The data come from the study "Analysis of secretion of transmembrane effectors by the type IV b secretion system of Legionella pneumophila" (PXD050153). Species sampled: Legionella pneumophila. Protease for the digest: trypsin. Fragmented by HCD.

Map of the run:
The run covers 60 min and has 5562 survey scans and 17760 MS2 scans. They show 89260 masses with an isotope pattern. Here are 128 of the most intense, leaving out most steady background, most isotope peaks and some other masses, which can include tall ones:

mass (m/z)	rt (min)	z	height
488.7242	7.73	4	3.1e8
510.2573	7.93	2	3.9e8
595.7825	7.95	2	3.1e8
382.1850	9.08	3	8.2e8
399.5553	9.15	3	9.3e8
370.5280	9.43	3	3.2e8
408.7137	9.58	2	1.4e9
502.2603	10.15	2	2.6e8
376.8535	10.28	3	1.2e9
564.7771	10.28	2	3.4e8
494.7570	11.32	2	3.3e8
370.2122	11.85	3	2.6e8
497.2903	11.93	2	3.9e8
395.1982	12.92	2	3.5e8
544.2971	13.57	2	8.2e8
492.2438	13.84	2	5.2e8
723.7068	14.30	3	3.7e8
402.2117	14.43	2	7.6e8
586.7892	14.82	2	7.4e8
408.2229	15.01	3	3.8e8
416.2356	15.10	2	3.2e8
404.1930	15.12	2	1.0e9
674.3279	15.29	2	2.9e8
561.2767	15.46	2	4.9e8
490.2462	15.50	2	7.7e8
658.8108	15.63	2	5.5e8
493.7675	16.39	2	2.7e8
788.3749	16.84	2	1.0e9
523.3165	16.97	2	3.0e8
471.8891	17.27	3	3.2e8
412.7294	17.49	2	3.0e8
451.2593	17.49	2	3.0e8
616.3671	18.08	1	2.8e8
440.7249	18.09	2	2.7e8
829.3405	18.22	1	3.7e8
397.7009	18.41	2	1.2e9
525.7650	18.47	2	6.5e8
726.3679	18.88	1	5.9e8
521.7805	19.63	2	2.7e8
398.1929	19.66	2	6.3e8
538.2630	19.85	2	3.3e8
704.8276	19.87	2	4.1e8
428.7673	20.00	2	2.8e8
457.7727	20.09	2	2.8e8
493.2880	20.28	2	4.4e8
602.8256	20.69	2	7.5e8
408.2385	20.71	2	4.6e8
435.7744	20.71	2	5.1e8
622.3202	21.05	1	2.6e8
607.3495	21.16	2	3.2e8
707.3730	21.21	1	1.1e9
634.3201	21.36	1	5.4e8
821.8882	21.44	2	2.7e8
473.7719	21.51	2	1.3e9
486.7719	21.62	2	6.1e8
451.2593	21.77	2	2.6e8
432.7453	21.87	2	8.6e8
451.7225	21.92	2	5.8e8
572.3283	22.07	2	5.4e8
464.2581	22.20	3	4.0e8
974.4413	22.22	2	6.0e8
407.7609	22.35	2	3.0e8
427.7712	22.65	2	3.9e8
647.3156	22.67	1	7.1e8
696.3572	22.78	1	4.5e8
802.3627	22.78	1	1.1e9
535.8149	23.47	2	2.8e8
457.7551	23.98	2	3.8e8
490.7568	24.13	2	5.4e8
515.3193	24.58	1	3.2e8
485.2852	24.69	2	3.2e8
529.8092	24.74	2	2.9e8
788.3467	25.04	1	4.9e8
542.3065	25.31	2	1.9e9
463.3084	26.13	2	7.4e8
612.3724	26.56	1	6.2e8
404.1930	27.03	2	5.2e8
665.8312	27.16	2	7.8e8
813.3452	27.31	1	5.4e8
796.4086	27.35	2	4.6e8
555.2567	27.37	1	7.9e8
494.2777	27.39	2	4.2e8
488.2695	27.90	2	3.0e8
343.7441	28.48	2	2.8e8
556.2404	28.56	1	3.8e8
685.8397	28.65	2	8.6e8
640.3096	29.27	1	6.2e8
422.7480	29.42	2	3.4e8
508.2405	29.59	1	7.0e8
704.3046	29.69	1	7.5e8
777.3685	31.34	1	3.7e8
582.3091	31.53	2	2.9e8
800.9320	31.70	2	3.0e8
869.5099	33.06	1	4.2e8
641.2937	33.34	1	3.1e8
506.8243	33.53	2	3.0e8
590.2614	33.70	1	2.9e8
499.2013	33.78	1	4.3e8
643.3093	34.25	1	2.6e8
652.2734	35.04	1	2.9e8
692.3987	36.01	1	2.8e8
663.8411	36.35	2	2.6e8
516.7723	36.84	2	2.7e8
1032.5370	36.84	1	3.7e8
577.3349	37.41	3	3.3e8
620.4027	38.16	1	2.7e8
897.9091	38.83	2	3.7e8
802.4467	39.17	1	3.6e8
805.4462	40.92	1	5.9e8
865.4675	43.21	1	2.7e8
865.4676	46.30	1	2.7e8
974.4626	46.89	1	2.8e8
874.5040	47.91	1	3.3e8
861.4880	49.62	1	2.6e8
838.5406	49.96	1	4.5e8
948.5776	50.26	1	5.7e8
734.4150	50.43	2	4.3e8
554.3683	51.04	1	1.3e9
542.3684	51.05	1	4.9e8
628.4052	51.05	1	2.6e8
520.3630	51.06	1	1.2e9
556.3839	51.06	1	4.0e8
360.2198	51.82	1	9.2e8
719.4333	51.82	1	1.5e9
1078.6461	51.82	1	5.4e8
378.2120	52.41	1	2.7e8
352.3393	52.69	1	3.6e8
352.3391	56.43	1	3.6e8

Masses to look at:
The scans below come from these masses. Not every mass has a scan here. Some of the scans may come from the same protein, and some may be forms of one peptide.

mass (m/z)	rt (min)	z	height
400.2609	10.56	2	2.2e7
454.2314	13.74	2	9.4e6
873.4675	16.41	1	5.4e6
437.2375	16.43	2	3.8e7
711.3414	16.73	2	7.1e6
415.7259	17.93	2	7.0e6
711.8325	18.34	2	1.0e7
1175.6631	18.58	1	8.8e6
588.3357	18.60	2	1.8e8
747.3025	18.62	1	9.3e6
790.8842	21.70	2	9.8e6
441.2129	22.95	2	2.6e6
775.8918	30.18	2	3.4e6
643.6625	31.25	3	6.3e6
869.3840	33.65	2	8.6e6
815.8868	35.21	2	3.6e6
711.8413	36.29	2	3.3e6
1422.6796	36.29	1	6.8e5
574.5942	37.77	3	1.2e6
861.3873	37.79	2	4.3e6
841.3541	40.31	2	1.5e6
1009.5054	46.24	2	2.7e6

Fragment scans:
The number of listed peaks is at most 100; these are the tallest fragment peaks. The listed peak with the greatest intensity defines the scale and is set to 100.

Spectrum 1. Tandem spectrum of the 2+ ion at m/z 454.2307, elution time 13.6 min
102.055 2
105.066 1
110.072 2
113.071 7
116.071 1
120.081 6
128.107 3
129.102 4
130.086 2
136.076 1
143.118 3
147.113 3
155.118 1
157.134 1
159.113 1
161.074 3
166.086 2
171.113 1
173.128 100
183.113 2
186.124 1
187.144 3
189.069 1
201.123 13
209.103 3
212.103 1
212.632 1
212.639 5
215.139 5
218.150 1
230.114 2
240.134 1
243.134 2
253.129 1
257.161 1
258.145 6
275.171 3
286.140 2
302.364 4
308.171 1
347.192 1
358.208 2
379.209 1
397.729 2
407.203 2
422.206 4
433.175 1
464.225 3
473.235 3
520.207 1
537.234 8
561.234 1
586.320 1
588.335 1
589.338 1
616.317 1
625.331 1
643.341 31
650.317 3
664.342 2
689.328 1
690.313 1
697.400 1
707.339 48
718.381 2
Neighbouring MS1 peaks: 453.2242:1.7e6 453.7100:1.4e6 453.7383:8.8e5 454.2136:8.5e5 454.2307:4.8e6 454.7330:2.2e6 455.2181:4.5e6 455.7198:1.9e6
ID: SIGLDM[+15.9949]QK
Chance of being right: 99%
From: 27 kDa outer membrane protein (dsbA_2, A0A128ZWM7)
Ions assigned: 129.10 is y1-H2O | 130.09 is y1-NH3 | 143.12 is internal-IG-CO | 147.11 is y1 | 171.11 is internal-IG | 173.13 is a2 | 183.11 is b2-H2O | 201.12 is b2 | 240.13 is b3-H2O | 257.16 is y2-H2O | 258.15 is b3 | 275.17 is y2 | 286.14 is internal-GLD | 358.21 is y3-CH4SO | 422.21 is y3 | 433.18 is internal-GLDM[+15.9949] | 473.24 is y4-CH4SO | 520.21 is y4-NH3 | 537.23 is y4 | 586.32 is y5-CH4SO | 643.34 is y6-CH4SO | 650.32 is y5 | 689.33 is y6-H2O | 690.31 is y6-NH3 | 707.34 is y6

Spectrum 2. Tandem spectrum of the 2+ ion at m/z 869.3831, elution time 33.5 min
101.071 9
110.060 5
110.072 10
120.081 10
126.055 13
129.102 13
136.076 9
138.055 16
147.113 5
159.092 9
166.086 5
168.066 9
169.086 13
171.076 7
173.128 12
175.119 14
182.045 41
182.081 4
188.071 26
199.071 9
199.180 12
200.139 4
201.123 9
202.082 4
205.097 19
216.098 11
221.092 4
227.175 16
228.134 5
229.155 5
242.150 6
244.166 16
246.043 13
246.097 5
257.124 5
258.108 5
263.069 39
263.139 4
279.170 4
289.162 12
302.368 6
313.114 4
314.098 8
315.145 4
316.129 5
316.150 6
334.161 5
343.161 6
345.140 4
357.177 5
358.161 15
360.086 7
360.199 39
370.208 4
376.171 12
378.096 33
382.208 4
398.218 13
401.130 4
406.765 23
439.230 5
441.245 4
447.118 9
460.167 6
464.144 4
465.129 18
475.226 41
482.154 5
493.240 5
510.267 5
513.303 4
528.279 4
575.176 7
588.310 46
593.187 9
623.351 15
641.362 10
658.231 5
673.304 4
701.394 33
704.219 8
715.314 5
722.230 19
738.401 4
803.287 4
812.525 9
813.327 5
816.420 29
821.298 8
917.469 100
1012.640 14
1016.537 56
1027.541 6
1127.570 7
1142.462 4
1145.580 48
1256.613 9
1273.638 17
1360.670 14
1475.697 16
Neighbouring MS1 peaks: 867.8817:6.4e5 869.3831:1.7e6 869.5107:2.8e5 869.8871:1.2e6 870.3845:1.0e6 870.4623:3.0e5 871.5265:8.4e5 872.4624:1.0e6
ID: DM[+15.9949]DSQEVTDILDANR
Chance of being right: 99%
From: 27 kDa outer membrane protein (dsbA_2, A0A128ZWM7)
Ions assigned: 101.07 is imm. Q | 173.13 is internal-VT-CO | 175.12 is y1 | 199.07 is b2-CH4SO | 199.18 is internal-IL-CO | 201.12 is internal-VT | 216.10 is internal-SQ | 227.18 is internal-IL | 258.11 is internal-QE | 263.07 is b2 | 289.16 is y2 | 314.10 is b3-CH4SO | 316.15 is internal-VTD | 345.14 is internal-SQE | 357.18 is internal-QEV | 360.09 is b3-H2O | 360.20 is y3 | 378.10 is b3 | 401.13 is b4-CH4SO | 447.12 is b4-H2O | 460.17 is internal-DSQE | 465.13 is b4 | 475.23 is y4 | 575.18 is b5-H2O | 588.31 is y5 | 593.19 is b5 | 658.23 is b6-CH4SO | 701.39 is y6 | 704.22 is b6-H2O | 722.23 is b6 | 803.29 is b7-H2O | 816.42 is y7 | 821.30 is b7 | 917.47 is y8 | 1016.54 is y9 | 1127.57 is y10-H2O | 1145.58 is y10 | 1256.61 is y11-NH3 | 1273.64 is y11 | 1360.67 is y12 | 1475.70 is y13

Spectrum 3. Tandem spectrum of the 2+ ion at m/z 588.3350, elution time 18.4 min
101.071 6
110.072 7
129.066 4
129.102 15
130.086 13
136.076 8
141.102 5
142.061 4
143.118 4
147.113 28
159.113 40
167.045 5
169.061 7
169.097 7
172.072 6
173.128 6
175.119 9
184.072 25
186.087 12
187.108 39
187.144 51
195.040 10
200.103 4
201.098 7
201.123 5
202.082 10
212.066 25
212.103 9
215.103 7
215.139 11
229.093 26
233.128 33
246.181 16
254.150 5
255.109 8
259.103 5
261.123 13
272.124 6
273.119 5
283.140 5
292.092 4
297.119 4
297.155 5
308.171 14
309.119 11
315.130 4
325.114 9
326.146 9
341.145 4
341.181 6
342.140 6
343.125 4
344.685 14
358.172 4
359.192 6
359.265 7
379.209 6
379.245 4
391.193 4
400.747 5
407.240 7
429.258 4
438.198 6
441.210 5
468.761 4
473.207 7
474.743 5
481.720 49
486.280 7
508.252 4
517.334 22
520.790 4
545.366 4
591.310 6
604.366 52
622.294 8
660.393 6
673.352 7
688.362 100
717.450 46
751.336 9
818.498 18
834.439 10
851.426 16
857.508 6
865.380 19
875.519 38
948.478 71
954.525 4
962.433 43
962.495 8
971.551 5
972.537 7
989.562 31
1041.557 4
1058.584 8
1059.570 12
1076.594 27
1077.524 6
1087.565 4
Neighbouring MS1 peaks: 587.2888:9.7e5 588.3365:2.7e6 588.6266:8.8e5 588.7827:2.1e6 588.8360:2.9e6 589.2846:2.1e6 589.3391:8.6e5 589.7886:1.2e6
ID: VSNGTLSGTIVK
Chance of being right: 99%
From: DUF2147 domain-containing protein (JBJ86_09420, A0A129G507)
Ions assigned: 129.10 is y1-H2O | 130.09 is y1-NH3 | 147.11 is y1 | 159.11 is a2 | 169.10 is b2-H2O | 187.11 is b2 | 246.18 is y2 | 255.11 is internal-NGT-H2O | 259.10 is internal-SNG | 273.12 is internal-NGT | 283.14 is b3-H2O | 341.15 is b4-NH3 | 358.17 is b4 | 359.19 is internal-GTLS | 359.27 is y3 | 400.75 is y8-H2O 2+ | 429.26 is y9-H2O 2+ | 441.21 is b5-H2O | 486.28 is y10-H2O 2+ | 517.33 is y5 | 604.37 is y6 | 717.45 is y7 | 818.50 is y8 | 857.51 is y9-H2O | 875.52 is y9 | 971.55 is y10-H2O | 972.54 is y10-NH3 | 989.56 is y10 | 1058.58 is y11-H2O | 1059.57 is y11-NH3 | 1076.59 is y11

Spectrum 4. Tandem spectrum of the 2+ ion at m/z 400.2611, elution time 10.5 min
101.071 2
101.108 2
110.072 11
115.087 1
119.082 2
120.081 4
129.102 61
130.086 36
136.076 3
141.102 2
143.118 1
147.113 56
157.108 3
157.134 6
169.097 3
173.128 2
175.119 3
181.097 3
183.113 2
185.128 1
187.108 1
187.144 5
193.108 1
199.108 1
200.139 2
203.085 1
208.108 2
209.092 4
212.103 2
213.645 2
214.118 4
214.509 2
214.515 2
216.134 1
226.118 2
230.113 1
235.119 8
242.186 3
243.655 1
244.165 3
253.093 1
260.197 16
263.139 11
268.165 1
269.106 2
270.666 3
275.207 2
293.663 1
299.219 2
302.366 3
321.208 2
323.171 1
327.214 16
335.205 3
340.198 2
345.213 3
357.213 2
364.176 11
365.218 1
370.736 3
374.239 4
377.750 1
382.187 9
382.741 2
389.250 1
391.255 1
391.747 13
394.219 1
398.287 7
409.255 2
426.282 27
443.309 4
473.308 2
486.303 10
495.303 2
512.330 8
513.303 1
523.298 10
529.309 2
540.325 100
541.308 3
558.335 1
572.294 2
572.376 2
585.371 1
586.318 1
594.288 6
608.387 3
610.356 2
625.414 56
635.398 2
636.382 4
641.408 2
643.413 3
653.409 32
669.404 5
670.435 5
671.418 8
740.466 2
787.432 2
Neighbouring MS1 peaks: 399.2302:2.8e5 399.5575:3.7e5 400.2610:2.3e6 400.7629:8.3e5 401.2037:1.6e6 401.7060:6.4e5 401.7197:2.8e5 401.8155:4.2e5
ID: RAVVNLK
Chance of being right: 99%
From: DUF2147 domain-containing protein (JBJ86_09420, A0A129G507)
Ions assigned: 101.11 is imm. K | 129.10 is y1-H2O | 130.09 is y1-NH3 | 147.11 is y1 | 213.65 is b4 2+ | 214.12 is internal-VN | 242.19 is y2-H2O | 260.20 is y2 | 270.67 is b5 2+ | 299.22 is a3 | 327.21 is b3 | 357.21 is y3-NH3 | 374.24 is y3 | 391.26 is parent-H2O 2+ | 391.75 is parent-NH3 2+ | 398.29 is a4 | 409.26 is b4-NH3 | 426.28 is b4 | 473.31 is y4 | 512.33 is a5 | 523.30 is b5-NH3 | 540.33 is b5 | 572.38 is y5 | 625.41 is a6 | 635.40 is b6-H2O | 636.38 is b6-NH3 | 643.41 is y6 | 653.41 is b6
Likely also present: QPAISDVPNKK (3+, m/z 399.56): 226.12 is b2 | 275.21 is y2 | 389.25 is y3 | 486.30 is y4 | 585.37 is y5 | 787.43 is y7

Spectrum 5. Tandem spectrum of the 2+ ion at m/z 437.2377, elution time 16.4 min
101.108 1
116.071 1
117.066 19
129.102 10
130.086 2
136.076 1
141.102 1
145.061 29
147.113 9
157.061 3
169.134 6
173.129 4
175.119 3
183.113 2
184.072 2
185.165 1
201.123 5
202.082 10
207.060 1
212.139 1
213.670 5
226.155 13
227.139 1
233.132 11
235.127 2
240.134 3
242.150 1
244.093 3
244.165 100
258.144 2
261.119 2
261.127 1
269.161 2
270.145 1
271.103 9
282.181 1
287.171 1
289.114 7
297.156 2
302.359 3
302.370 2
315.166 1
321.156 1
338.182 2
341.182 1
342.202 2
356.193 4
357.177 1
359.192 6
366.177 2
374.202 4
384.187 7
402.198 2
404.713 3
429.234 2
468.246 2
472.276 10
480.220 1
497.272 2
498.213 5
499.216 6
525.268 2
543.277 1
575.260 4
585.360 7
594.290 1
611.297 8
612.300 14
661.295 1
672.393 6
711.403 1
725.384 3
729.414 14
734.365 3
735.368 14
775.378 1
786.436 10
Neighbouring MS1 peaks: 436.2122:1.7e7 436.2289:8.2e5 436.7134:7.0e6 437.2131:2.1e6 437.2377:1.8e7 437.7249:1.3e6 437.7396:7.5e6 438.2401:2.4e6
ID: SGGSILDPK
Chance of being right: 99%
From: DUF2147 domain-containing protein (JBJ86_09420, A0A129G507)
Ions assigned: 101.11 is imm. K | 117.07 is a2 | 129.10 is y1-H2O | 130.09 is y1-NH3 | 145.06 is b2 | 147.11 is y1 | 173.13 is internal-SI-CO | 183.11 is internal-SI-H2O | 184.07 is b3-H2O | 201.12 is internal-SI | 202.08 is b3 | 226.16 is y2-H2O | 227.14 is y2-NH3 | 240.13 is internal-GSI-H2O | 244.17 is y2 | 258.14 is internal-GSI | 261.12 is a4 | 271.10 is b4-H2O | 289.11 is b4 | 315.17 is internal-GGSI | 341.18 is y3-H2O | 342.20 is internal-ILD | 359.19 is y3 | 374.20 is a5 | 384.19 is b5-H2O | 402.20 is b5 | 429.23 is internal-SILD | 472.28 is y4 | 497.27 is b6-H2O | 585.36 is y5 | 612.30 is b7-H2O | 672.39 is y6 | 711.40 is y7-H2O | 729.41 is y7 | 786.44 is y8

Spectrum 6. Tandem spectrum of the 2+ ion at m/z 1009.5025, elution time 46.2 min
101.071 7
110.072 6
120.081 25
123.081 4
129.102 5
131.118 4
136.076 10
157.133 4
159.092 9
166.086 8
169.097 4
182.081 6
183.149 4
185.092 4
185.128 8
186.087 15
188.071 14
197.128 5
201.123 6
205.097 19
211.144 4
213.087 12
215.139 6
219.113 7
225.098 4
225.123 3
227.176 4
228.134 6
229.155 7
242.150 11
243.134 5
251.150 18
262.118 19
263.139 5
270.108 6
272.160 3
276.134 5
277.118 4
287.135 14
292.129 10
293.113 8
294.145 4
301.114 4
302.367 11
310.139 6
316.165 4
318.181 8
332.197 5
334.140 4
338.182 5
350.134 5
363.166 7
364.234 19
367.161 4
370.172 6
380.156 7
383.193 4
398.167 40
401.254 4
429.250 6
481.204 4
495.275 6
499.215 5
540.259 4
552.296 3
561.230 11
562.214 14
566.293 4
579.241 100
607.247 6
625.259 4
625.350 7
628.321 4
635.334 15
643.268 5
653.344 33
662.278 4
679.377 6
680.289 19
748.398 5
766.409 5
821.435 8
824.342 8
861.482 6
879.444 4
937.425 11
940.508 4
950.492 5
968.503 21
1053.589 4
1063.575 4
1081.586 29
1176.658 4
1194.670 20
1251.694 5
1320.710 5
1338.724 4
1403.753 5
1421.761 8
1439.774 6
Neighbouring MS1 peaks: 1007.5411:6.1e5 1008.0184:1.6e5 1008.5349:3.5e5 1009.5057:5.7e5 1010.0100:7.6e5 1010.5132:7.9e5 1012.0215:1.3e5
ID: LHLMGTPAFIIGSTPDGQY
Chance of being right: 99%
From: 27 kDa outer membrane protein (dsbA_2, A0A128ZWM7)
Ions assigned: 101.07 is imm. Q | 110.07 is imm. H | 120.08 is imm. F | 136.08 is imm. Y | 169.10 is internal-PA | 182.08 is y1 | 185.09 is internal-PD-CO | 186.09 is internal-GQ | 213.09 is internal-PD | 219.11 is internal-AF | 227.18 is internal-II | 251.15 is b2 | 270.11 is internal-PDG | 292.13 is y2-H2O | 293.11 is y2-NH3 | 301.11 is internal-DGQ | 310.14 is y2 | 316.17 is internal-PAF | 332.20 is internal-AFI | 350.13 is y3-NH3 | 364.23 is b3 | 367.16 is y3 | 398.17 is internal-PDGQ | 429.25 is internal-PAFI | 495.28 is b4 | 552.30 is b5 | 561.23 is y5-H2O | 562.21 is y5-NH3 | 579.24 is y5 | 625.35 is a6 | 635.33 is b6-H2O | 653.34 is b6 | 662.28 is y6-H2O | 680.29 is y6 | 821.44 is b8 | 824.34 is y8 | 937.43 is y9 | 940.51 is a9 | 950.49 is b9-H2O | 968.50 is b9 | 1053.59 is a10 | 1063.58 is b10-H2O | 1081.59 is b10 | 1176.66 is b11-H2O | 1194.67 is b11 | 1251.69 is b12 | 1320.71 is b13-H2O | 1338.72 is b13 | 1421.76 is b14-H2O | 1439.77 is b14

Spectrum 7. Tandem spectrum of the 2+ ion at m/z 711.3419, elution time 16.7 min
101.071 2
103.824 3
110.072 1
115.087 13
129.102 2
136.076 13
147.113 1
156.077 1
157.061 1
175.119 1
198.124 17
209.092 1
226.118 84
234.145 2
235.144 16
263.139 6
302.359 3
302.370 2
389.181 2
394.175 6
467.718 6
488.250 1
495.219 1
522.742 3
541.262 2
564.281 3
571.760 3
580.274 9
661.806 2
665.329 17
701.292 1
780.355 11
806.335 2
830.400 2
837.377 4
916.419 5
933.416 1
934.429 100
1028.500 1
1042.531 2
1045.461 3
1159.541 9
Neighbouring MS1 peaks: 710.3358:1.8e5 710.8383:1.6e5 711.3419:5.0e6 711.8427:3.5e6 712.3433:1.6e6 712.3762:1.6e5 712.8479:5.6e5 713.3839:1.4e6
ID: VYPQPGDTGIC[+57.0215]SK
Chance of being right: 99%
From: DUF2147 domain-containing protein (JBJ86_09420, A0A129G507)
Ions assigned: 101.07 is imm. Q | 129.10 is y1-H2O | 136.08 is imm. Y | 147.11 is y1 | 198.12 is internal-PQ-CO | 226.12 is internal-PQ | 234.15 is y2 | 235.14 is a2 | 263.14 is b2 | 389.18 is internal-YPQ | 394.18 is y3 | 467.72 is y9 2+ | 488.25 is b4 | 495.22 is internal-PQPGD | 522.74 is y10-H2O 2+ | 541.26 is internal-PGDTGI | 564.28 is y5 | 571.76 is y11-NH3 2+ | 580.27 is y11 2+ | 661.81 is y12 2+ | 665.33 is y6 | 780.36 is y7 | 837.38 is y8 | 916.42 is y9-H2O | 934.43 is y9 | 1028.50 is b10 | 1045.46 is y10-NH3 | 1159.54 is y11

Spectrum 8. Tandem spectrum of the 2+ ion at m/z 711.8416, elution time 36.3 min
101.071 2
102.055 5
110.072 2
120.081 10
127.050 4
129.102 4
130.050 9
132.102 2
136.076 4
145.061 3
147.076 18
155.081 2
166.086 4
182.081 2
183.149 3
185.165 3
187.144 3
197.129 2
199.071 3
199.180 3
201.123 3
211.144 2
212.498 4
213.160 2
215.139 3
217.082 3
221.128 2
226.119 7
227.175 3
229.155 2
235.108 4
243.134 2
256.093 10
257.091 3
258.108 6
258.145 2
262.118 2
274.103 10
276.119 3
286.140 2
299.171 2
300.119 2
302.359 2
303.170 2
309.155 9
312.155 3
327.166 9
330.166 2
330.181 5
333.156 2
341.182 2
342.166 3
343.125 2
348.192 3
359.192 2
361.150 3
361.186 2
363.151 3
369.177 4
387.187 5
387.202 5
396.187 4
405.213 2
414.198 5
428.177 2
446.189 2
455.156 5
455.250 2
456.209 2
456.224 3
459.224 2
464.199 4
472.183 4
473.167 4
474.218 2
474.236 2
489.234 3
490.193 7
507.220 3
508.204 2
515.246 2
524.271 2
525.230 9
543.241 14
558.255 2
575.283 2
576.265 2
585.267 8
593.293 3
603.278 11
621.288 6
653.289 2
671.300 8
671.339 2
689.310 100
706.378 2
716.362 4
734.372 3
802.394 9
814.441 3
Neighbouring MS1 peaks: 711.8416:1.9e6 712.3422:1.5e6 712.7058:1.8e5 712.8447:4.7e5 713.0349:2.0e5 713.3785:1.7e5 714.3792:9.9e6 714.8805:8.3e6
ID: GSEISFIPGATSEQ
Chance of being right: 99%
From: 27 kDa outer membrane protein (dsbA_2, A0A128ZWM7)
Ions assigned: 101.07 is imm. Q | 102.06 is imm. E | 120.08 is imm. F | 127.05 is b2-H2O | 130.05 is y1-NH3 | 145.06 is b2 | 147.08 is y1 | 155.08 is internal-PG | 183.15 is internal-IP-CO | 199.07 is internal-SE-H2O | 201.12 is internal-IS | 211.14 is internal-IP | 215.14 is internal-EI-CO | 217.08 is internal-SE | 226.12 is internal-PGA | 235.11 is internal-SF | 243.13 is internal-EI | 256.09 is b3-H2O | 258.11 is y2-H2O | 274.10 is b3 | 276.12 is y2 | 312.16 is internal-SEI-H2O | 327.17 is internal-PGAT | 330.17 is internal-SEI | 330.18 is internal-ISF-H2O | 348.19 is internal-ISF | 359.19 is a4 | 363.15 is y3 | 369.18 is b4-H2O | 387.19 is b4 | 414.20 is internal-PGATS | 446.19 is y4-H2O | 456.21 is b5-H2O | 464.20 is y4 | 474.22 is b5 | 543.24 is internal-PGATSE | 593.29 is a6 | 603.28 is b6-H2O | 621.29 is b6 | 671.30 is y7-H2O | 689.31 is y7 | 706.38 is a7 | 716.36 is b7-H2O | 734.37 is b7 | 802.39 is y8

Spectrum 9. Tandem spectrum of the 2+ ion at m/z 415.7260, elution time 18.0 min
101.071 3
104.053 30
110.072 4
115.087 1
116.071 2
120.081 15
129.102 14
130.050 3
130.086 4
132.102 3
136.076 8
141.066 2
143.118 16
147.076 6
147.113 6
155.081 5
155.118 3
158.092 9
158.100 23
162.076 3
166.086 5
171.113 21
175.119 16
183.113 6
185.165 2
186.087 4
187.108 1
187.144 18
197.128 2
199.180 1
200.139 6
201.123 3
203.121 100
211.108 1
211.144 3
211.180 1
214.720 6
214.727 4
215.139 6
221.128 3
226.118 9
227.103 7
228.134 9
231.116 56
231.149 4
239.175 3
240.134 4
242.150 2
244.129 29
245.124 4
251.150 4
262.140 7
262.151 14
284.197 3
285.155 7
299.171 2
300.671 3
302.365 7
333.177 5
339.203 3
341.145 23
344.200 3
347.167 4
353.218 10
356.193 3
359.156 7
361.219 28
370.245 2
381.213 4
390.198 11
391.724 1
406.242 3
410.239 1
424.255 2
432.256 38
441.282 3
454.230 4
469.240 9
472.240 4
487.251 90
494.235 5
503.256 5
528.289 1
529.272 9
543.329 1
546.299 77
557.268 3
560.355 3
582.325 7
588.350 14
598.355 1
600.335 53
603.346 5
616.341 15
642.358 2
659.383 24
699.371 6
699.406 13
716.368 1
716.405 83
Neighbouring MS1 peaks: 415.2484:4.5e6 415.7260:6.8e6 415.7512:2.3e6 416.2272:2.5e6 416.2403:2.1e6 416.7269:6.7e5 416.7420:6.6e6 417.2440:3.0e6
ID: MVLPGADK
Chance of being right: 99%
From: Heme A synthase (JBJ86_08890, A0AAN5PJK5)
Ions assigned: 104.05 is imm. M | 129.10 is y1-H2O | 130.09 is y1-NH3 | 147.11 is y1 | 203.12 is a2 | 226.12 is internal-PGA | 231.12 is b2 | 244.13 is y5 2+ | 262.14 is y2 | 300.67 is y6 2+ | 333.18 is y3 | 339.20 is internal-LPGA | 341.15 is internal-PGAD | 344.20 is b3 | 390.20 is y4 | 469.24 is y5-H2O | 487.25 is y5 | 582.33 is y6-H2O | 600.34 is y6 | 699.41 is y7

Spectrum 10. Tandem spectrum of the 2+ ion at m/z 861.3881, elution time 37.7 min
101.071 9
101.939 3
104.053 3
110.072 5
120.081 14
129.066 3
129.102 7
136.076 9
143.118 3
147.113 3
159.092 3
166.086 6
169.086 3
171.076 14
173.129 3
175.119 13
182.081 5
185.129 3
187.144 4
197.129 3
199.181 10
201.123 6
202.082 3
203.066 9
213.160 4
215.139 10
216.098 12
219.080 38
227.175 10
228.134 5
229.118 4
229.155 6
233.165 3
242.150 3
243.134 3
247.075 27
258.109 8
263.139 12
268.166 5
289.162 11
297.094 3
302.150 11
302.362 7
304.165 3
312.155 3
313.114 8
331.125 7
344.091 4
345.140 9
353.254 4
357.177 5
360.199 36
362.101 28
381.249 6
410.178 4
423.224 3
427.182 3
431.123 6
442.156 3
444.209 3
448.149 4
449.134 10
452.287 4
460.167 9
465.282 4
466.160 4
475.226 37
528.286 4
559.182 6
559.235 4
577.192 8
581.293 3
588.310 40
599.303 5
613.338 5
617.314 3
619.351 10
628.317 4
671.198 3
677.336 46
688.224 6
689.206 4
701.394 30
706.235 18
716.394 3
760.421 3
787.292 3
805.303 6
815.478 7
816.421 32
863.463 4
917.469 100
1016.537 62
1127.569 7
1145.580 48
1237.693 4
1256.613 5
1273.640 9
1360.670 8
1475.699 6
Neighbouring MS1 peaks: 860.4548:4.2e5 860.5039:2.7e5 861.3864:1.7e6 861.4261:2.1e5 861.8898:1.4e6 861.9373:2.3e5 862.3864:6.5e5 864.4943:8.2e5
Against scan 2, the neutral mass is about 15.99 Da lighter. The peaks in common include scan 2's y6, y7, y8, y9, y10, y11, y12 and y13. Shifted by that mass: that scan's b2 to 247.08, b3 to 362.10, b4 to 449.13, b5 to 577.19, b6 to 706.24.
ID: DMDSQEVTDILDANR
Chance of being right: 99%
From: 27 kDa outer membrane protein (dsbA_2, A0A128ZWM7)
Ions assigned: 101.07 is imm. Q | 104.05 is imm. M | 173.13 is internal-VT-CO | 175.12 is y1 | 199.18 is internal-IL-CO | 201.12 is internal-VT | 203.07 is internal-DS | 216.10 is internal-SQ | 219.08 is a2 | 227.18 is internal-IL | 229.12 is internal-EV | 247.08 is b2 | 258.11 is internal-QE | 289.16 is y2 | 313.11 is internal-DSQ-H2O | 331.13 is internal-DSQ | 344.09 is b3-H2O | 345.14 is internal-SQE | 357.18 is internal-QEV | 360.20 is y3 | 362.10 is b3 | 431.12 is b4-H2O | 444.21 is internal-SQEV | 449.13 is b4 | 460.17 is internal-DSQE | 475.23 is y4 | 559.18 is b5-H2O | 577.19 is b5 | 588.31 is y5 | 628.32 is y11-H2O 2+ | 688.22 is b6-H2O | 689.21 is b6-NH3 | 701.39 is y6 | 706.24 is b6 | 787.29 is b7-H2O | 805.30 is b7 | 816.42 is y7 | 917.47 is y8 | 1016.54 is y9 | 1127.57 is y10-H2O | 1145.58 is y10 | 1256.61 is y11-NH3 | 1273.64 is y11 | 1360.67 is y12 | 1475.70 is y13

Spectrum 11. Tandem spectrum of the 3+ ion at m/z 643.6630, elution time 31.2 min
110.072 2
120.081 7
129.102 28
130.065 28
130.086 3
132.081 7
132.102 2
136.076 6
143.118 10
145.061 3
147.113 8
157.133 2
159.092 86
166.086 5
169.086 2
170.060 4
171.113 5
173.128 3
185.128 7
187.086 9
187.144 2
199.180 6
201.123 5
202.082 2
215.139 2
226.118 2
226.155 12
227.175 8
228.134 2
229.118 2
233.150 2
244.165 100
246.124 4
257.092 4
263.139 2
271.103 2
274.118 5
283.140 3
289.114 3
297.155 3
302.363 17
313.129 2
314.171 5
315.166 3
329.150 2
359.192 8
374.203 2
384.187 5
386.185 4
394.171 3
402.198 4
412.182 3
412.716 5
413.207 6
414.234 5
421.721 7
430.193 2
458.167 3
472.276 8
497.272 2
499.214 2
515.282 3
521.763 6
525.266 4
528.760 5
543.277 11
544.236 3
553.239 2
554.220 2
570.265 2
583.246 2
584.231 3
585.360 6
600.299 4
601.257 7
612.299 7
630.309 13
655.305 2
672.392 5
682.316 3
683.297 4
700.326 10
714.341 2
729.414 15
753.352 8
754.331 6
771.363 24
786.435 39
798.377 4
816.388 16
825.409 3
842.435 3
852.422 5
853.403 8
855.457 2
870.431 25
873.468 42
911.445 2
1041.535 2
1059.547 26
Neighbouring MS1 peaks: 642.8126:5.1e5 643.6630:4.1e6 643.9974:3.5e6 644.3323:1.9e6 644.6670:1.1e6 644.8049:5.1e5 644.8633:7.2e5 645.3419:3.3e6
Compared with scan 5, this peptide measures about 1055.51 Da heavier. Recurring here: scan 5's y1, y2, y3, y4, y5, y6, y7 and y8.
ID: GLKDEGNGVWSGGSILDPK
Chance of being right: 99%
From: DUF2147 domain-containing protein (JBJ86_09420, A0A129G507)
Ions assigned: 129.10 is y1-H2O | 130.09 is y1-NH3 | 143.12 is a2 | 145.06 is internal-SG | 147.11 is y1 | 159.09 is imm. W | 171.11 is b2 | 173.13 is internal-SI-CO | 199.18 is internal-IL-CO | 201.12 is internal-SI | 202.08 is internal-SGG | 226.16 is y2-H2O | 227.18 is internal-IL | 229.12 is internal-LD | 244.17 is y2 | 246.12 is internal-WS-CO | 263.14 is b5-H2O 2+ | 274.12 is internal-WS | 289.11 is internal-SGGS | 315.17 is internal-GGSI | 359.19 is y3 | 386.19 is b8 2+ | 414.23 is b4 | 430.19 is internal-KDEG | 472.28 is y4 | 515.28 is a5 | 521.76 is y10-NH3 2+ | 525.27 is b5-H2O | 528.76 is b10 2+ | 543.28 is b5 | 585.36 is y5 | 600.30 is b6 | 672.39 is y6 | 714.34 is b7 | 729.41 is y7 | 753.35 is b8-H2O | 754.33 is b8-NH3 | 771.36 is b8 | 786.44 is y8 | 842.44 is a9 | 852.42 is b9-H2O | 853.40 is b9-NH3 | 855.46 is y9-H2O | 870.43 is b9 | 873.47 is y9 | 1041.54 is y10-H2O | 1059.55 is y10

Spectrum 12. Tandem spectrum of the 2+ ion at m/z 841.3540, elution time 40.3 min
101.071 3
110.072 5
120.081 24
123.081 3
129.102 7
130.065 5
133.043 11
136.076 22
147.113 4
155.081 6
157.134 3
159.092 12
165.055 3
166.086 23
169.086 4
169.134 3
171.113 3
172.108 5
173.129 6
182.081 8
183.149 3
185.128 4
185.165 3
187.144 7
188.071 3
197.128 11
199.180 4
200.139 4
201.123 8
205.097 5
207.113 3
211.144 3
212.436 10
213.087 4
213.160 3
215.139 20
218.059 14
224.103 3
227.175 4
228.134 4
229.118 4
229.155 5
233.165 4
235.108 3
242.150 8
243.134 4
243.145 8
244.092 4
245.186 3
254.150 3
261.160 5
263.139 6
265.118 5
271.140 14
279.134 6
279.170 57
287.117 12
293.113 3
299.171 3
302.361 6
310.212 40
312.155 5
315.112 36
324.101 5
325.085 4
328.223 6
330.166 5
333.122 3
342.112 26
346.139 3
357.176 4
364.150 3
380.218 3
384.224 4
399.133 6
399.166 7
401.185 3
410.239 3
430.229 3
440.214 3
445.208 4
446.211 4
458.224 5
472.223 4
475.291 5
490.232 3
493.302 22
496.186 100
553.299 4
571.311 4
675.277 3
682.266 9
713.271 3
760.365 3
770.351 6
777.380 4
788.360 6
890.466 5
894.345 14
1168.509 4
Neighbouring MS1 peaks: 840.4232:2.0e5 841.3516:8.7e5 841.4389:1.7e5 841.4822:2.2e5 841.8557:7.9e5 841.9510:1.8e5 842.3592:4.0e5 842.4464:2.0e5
ID: LTDAGLGC[+57.0215]PDWPGC[+57.0215]Y
Chance of being right: 99%
From: Heme A synthase (JBJ86_08890, A0AAN5PJK5)
Ions assigned: 133.04 is imm. C(cam) | 136.08 is imm. Y | 159.09 is imm. W | 182.08 is y1 | 187.14 is a2 | 197.13 is b2-H2O | 215.14 is b2 | 228.13 is internal-GLG | 242.15 is internal-AGL | 244.09 is internal-DAG | 299.17 is internal-AGLG | 312.16 is b3-H2O | 315.11 is internal-GC[+57.0215]P | 324.10 is y2-H2O | 330.17 is b3 | 342.11 is y2 | 357.18 is internal-DAGL | 399.13 is y3 | 399.17 is internal-PDW | 430.23 is a5 | 440.21 is b5-H2O | 458.22 is b5 | 496.19 is y4 | 553.30 is b6-H2O | 571.31 is b6 | 682.27 is y5 | 713.27 is internal-PDWPGC[+57.0215] | 760.37 is a8 | 770.35 is b8-H2O | 788.36 is b8 | 894.35 is y7 | 1168.51 is b11-H2O

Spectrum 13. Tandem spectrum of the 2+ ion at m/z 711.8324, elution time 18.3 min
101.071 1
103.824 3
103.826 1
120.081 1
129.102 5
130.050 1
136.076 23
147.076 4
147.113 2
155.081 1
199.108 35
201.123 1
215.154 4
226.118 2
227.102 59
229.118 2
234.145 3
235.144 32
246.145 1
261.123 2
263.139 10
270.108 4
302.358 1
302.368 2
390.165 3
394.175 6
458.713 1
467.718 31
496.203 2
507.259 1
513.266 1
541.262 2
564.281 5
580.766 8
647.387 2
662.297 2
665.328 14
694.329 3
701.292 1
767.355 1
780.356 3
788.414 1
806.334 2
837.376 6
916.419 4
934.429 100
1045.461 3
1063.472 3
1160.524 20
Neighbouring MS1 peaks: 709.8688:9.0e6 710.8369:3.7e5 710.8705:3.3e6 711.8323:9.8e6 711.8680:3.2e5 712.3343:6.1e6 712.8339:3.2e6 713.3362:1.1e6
Compared with scan 7, the neutral mass is about 0.98 Da heavier. The peaks in common include scan 7's y2, y3, y5, y6, y7, y8, y9 and y9 2+. Moved by the same mass, divided by the ion's charge: scan 7's y11 to 1160.52, y11 2+ to 580.77, y12 2+ to 662.30.
ID: VYPQ[+0.9840]PGDTGIC[+57.0215]SK
Chance of being right: 99%
From: DUF2147 domain-containing protein (JBJ86_09420, A0A129G507)
Ions assigned: 129.10 is y1-H2O | 136.08 is imm. Y | 147.11 is y1 | 155.08 is internal-PG | 199.11 is internal-PQ[+0.9840]-CO | 227.10 is internal-PQ[+0.9840] | 234.15 is y2 | 235.14 is a2 | 261.12 is internal-YP | 263.14 is b2 | 270.11 is internal-PGD | 390.17 is internal-YPQ[+0.9840] | 394.18 is y3 | 458.71 is y9-H2O 2+ | 467.72 is y9 2+ | 496.20 is internal-PQ[+0.9840]PGD | 507.26 is y4 | 541.26 is internal-PGDTGI | 564.28 is y5 | 580.77 is y11 2+ | 662.30 is y12 2+ | 665.33 is y6 | 780.36 is y7 | 837.38 is y8 | 934.43 is y9 | 1045.46 is y10-H2O | 1063.47 is y10 | 1160.52 is y11

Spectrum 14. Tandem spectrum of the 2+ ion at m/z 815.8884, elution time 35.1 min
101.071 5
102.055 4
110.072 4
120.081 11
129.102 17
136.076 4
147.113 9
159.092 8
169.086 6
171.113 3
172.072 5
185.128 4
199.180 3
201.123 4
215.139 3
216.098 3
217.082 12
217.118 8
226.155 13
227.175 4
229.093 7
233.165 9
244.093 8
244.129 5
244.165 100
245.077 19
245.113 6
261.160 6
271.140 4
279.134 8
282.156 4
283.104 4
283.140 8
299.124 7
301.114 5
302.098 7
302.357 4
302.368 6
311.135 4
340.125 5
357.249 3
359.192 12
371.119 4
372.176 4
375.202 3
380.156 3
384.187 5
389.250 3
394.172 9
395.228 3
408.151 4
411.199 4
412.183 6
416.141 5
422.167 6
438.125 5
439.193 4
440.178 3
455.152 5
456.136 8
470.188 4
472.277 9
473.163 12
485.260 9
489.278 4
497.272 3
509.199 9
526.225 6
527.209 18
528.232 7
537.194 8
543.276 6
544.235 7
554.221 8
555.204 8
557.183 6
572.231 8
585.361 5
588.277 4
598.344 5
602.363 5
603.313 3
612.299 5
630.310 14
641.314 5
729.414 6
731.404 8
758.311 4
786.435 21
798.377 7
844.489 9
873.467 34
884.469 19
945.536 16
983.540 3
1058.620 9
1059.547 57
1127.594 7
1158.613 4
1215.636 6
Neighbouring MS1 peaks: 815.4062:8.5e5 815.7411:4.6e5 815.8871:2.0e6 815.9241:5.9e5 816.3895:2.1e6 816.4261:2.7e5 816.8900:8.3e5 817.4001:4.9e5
Relative to scan 11, this peptide measures about 298.20 Da lighter. The peaks in common include that scan's y2, y3, y4, y5, y7, y8, y9 and y10. Moved by the same mass: scan 11's b5 to 245.08 (b2 here), b6 to 302.10 (b3 here), b7 to 416.14 (b4 here), b8 to 473.16 (b5 here), b9 to 572.23 (b6 here).
ID: DEGNGVWSGGSILDPK
Chance of being right: 99%
From: DUF2147 domain-containing protein (JBJ86_09420, A0A129G507)
Ions assigned: 102.06 is imm. E | 129.10 is y1-H2O | 147.11 is y1 | 159.09 is imm. W | 172.07 is internal-GN | 199.18 is internal-IL-CO | 201.12 is internal-SI | 217.08 is a2 | 226.16 is y2-H2O | 227.18 is internal-IL | 229.09 is internal-GNG | 244.17 is y2 | 245.08 is b2 | 271.14 is internal-NGV | 283.10 is internal-EGN-H2O | 301.11 is internal-EGN | 302.10 is b3 | 359.19 is y3 | 416.14 is b4 | 455.15 is b5-H2O | 456.14 is b5-NH3 | 472.28 is y4 | 473.16 is b5 | 544.24 is a6 | 554.22 is b6-H2O | 555.20 is b6-NH3 | 572.23 is b6 | 585.36 is y5 | 729.41 is y7 | 758.31 is b7 | 786.44 is y8 | 873.47 is y9 | 1059.55 is y10 | 1158.61 is y11 | 1215.64 is y12

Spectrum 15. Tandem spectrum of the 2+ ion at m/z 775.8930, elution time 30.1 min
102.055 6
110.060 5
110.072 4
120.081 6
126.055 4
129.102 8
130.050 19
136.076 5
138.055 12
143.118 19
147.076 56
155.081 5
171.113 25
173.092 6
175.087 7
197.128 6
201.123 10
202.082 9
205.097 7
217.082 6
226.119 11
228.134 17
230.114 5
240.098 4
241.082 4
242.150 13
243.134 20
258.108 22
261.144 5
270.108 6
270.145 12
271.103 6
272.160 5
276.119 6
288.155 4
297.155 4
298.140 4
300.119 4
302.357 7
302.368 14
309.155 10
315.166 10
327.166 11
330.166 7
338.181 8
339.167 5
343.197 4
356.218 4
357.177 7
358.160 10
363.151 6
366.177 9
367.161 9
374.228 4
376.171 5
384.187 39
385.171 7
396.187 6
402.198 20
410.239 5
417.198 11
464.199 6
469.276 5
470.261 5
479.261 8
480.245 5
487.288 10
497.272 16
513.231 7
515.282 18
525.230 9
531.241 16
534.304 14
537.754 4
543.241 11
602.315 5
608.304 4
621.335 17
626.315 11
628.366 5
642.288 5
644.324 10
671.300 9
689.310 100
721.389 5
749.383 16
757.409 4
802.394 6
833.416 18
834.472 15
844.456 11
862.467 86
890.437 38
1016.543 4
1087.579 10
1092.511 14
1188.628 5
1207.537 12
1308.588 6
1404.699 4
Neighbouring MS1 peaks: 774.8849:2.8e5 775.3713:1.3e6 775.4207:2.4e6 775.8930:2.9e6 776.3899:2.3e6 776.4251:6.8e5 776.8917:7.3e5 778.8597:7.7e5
Compared with scan 8, the neutral mass is about 128.10 Da heavier. The peaks in common include that scan's y1, y2, y3, y4, y7 and y8. Moved by the same mass: that scan's b3 to 402.20 (b4 here), b4 to 515.28 (b5 here), b5 to 602.32 (b6 here), b6 to 749.38 (b7 here), b7 to 862.47 (b8 here).
ID: KGSEISFIPGATSEQ
Chance of being right: 95%
From: 27 kDa outer membrane protein (dsbA_2, A0A128ZWM7)
Ions assigned: 102.06 is imm. E | 120.08 is imm. F | 130.05 is y1-NH3 | 147.08 is y1 | 155.08 is internal-PG | 173.09 is internal-AT | 201.12 is internal-IS | 217.08 is internal-SE | 226.12 is internal-PGA | 230.11 is internal-GAT | 243.13 is internal-EI | 258.11 is y2-H2O | 276.12 is y2 | 327.17 is internal-PGAT | 330.17 is internal-SEI | 363.15 is y3 | 384.19 is b4-H2O | 385.17 is b4-NH3 | 402.20 is b4 | 417.20 is internal-SEIS | 464.20 is y4 | 487.29 is a5 | 497.27 is b5-H2O | 515.28 is b5 | 543.24 is internal-PGATSE | 602.32 is b6 | 671.30 is y7-H2O | 689.31 is y7 | 721.39 is a7 | 749.38 is b7 | 802.39 is y8 | 834.47 is a8 | 844.46 is b8-H2O | 862.47 is b8 | 1016.54 is b10 | 1087.58 is b11 | 1188.63 is b12 | 1404.70 is b14

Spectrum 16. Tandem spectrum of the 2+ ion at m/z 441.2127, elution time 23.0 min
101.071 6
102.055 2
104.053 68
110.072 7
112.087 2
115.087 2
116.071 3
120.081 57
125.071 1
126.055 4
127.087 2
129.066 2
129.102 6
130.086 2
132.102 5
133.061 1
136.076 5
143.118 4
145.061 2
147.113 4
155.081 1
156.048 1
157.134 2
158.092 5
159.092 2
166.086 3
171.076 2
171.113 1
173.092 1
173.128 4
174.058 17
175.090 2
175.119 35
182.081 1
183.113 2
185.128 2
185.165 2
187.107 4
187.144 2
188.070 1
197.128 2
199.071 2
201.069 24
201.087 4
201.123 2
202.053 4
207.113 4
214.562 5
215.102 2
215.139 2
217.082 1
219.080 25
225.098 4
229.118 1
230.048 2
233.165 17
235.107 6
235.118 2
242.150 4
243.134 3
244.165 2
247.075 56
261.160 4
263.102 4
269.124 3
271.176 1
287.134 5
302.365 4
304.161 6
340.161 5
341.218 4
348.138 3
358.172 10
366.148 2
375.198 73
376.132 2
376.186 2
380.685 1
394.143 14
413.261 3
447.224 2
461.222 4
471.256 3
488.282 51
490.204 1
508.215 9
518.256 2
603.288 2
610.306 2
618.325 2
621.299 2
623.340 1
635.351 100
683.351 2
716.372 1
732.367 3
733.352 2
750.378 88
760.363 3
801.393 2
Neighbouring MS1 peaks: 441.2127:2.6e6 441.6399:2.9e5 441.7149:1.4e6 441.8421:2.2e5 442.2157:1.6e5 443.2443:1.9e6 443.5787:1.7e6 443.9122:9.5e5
ID: MDFIAER
Chance of being right: 99%
From: Chemiosmotic efflux system C protein C (cecC, Q8RNP8)
Ions assigned: 102.06 is imm. E | 104.05 is imm. M | 112.09 is imm. R-NH3 | 120.08 is imm. F | 157.13 is internal-IA-CO | 158.09 is y1-NH3 | 173.09 is internal-AE-CO | 175.12 is y1 | 185.13 is internal-IA | 201.09 is internal-AE | 219.08 is a2 | 233.17 is internal-FI-CO | 235.11 is internal-DF-CO | 247.08 is b2 | 261.16 is internal-FI | 263.10 is internal-DF | 287.13 is y2-NH3 | 304.16 is y2 | 358.17 is y3-NH3 | 366.15 is a3 | 375.20 is y3 | 376.13 is b3-H2O | 376.19 is internal-DFI | 394.14 is b3 | 447.22 is internal-DFIA | 471.26 is y4-NH3 | 488.28 is y4 | 618.33 is y5-NH3 | 635.35 is y5 | 732.37 is y6-H2O | 733.35 is y6-NH3 | 750.38 is y6

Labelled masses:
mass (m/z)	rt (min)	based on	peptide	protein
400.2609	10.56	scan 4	RAVVNLK	DUF2147 domain-containing protein (A0A129G507)
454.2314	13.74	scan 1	SIGLDM[+15.9949]QK	27 kDa outer membrane protein (A0A128ZWM7)
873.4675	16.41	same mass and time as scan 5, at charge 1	SGGSILDPK	DUF2147 domain-containing protein (A0A129G507)
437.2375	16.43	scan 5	SGGSILDPK	DUF2147 domain-containing protein (A0A129G507)
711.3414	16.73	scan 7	VYPQPGDTGIC[+57.0215]SK	DUF2147 domain-containing protein (A0A129G507)
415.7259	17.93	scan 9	MVLPGADK	Heme A synthase (A0AAN5PJK5)
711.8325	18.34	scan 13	VYPQ[+0.9840]PGDTGIC[+57.0215]SK	DUF2147 domain-containing protein (A0A129G507)
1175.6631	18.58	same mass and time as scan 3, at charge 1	VSNGTLSGTIVK	DUF2147 domain-containing protein (A0A129G507)
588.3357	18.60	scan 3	VSNGTLSGTIVK	DUF2147 domain-containing protein (A0A129G507)
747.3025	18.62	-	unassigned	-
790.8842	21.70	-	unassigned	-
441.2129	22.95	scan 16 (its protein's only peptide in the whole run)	MDFIAER	cecC (rests on one peptide)
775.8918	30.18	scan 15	KGSEISFIPGATSEQ	27 kDa outer membrane protein (A0A128ZWM7)
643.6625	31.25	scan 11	GLKDEGNGVWSGGSILDPK	DUF2147 domain-containing protein (A0A129G507)
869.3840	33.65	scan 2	DM[+15.9949]DSQEVTDILDANR	27 kDa outer membrane protein (A0A128ZWM7)
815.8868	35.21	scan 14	DEGNGVWSGGSILDPK	DUF2147 domain-containing protein (A0A129G507)
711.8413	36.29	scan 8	GSEISFIPGATSEQ	27 kDa outer membrane protein (A0A128ZWM7)
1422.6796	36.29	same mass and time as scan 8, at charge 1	GSEISFIPGATSEQ	27 kDa outer membrane protein (A0A128ZWM7)
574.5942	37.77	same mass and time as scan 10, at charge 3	DMDSQEVTDILDANR	27 kDa outer membrane protein (A0A128ZWM7)
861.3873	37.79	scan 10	DMDSQEVTDILDANR	27 kDa outer membrane protein (A0A128ZWM7)
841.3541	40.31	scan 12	LTDAGLGC[+57.0215]PDWPGC[+57.0215]Y	Heme A synthase (A0AAN5PJK5)
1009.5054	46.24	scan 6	LHLMGTPAFIIGSTPDGQY	27 kDa outer membrane protein (A0A128ZWM7)

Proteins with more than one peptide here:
- Scans 1, 2, 6, 8, 10 and 15: 5 peptides of 27 kDa outer membrane protein (dsbA_2, A0A128ZWM7). These scans cover residues 184-191, 195-209, 215-233 and 235-249 of its 261 residues.
- Scans 3, 4, 5, 7, 11, 13 and 14: 6 peptides of DUF2147 domain-containing protein (JBJ86_09420, A0A129G507). These scans cover residues 42-73 and 91-109 of its 144 residues.
- Scans 9 and 12: 2 peptides of Heme A synthase (JBJ86_08890, A0AAN5PJK5). These scans cover residues 37-51 and 54-61 of its 343 residues.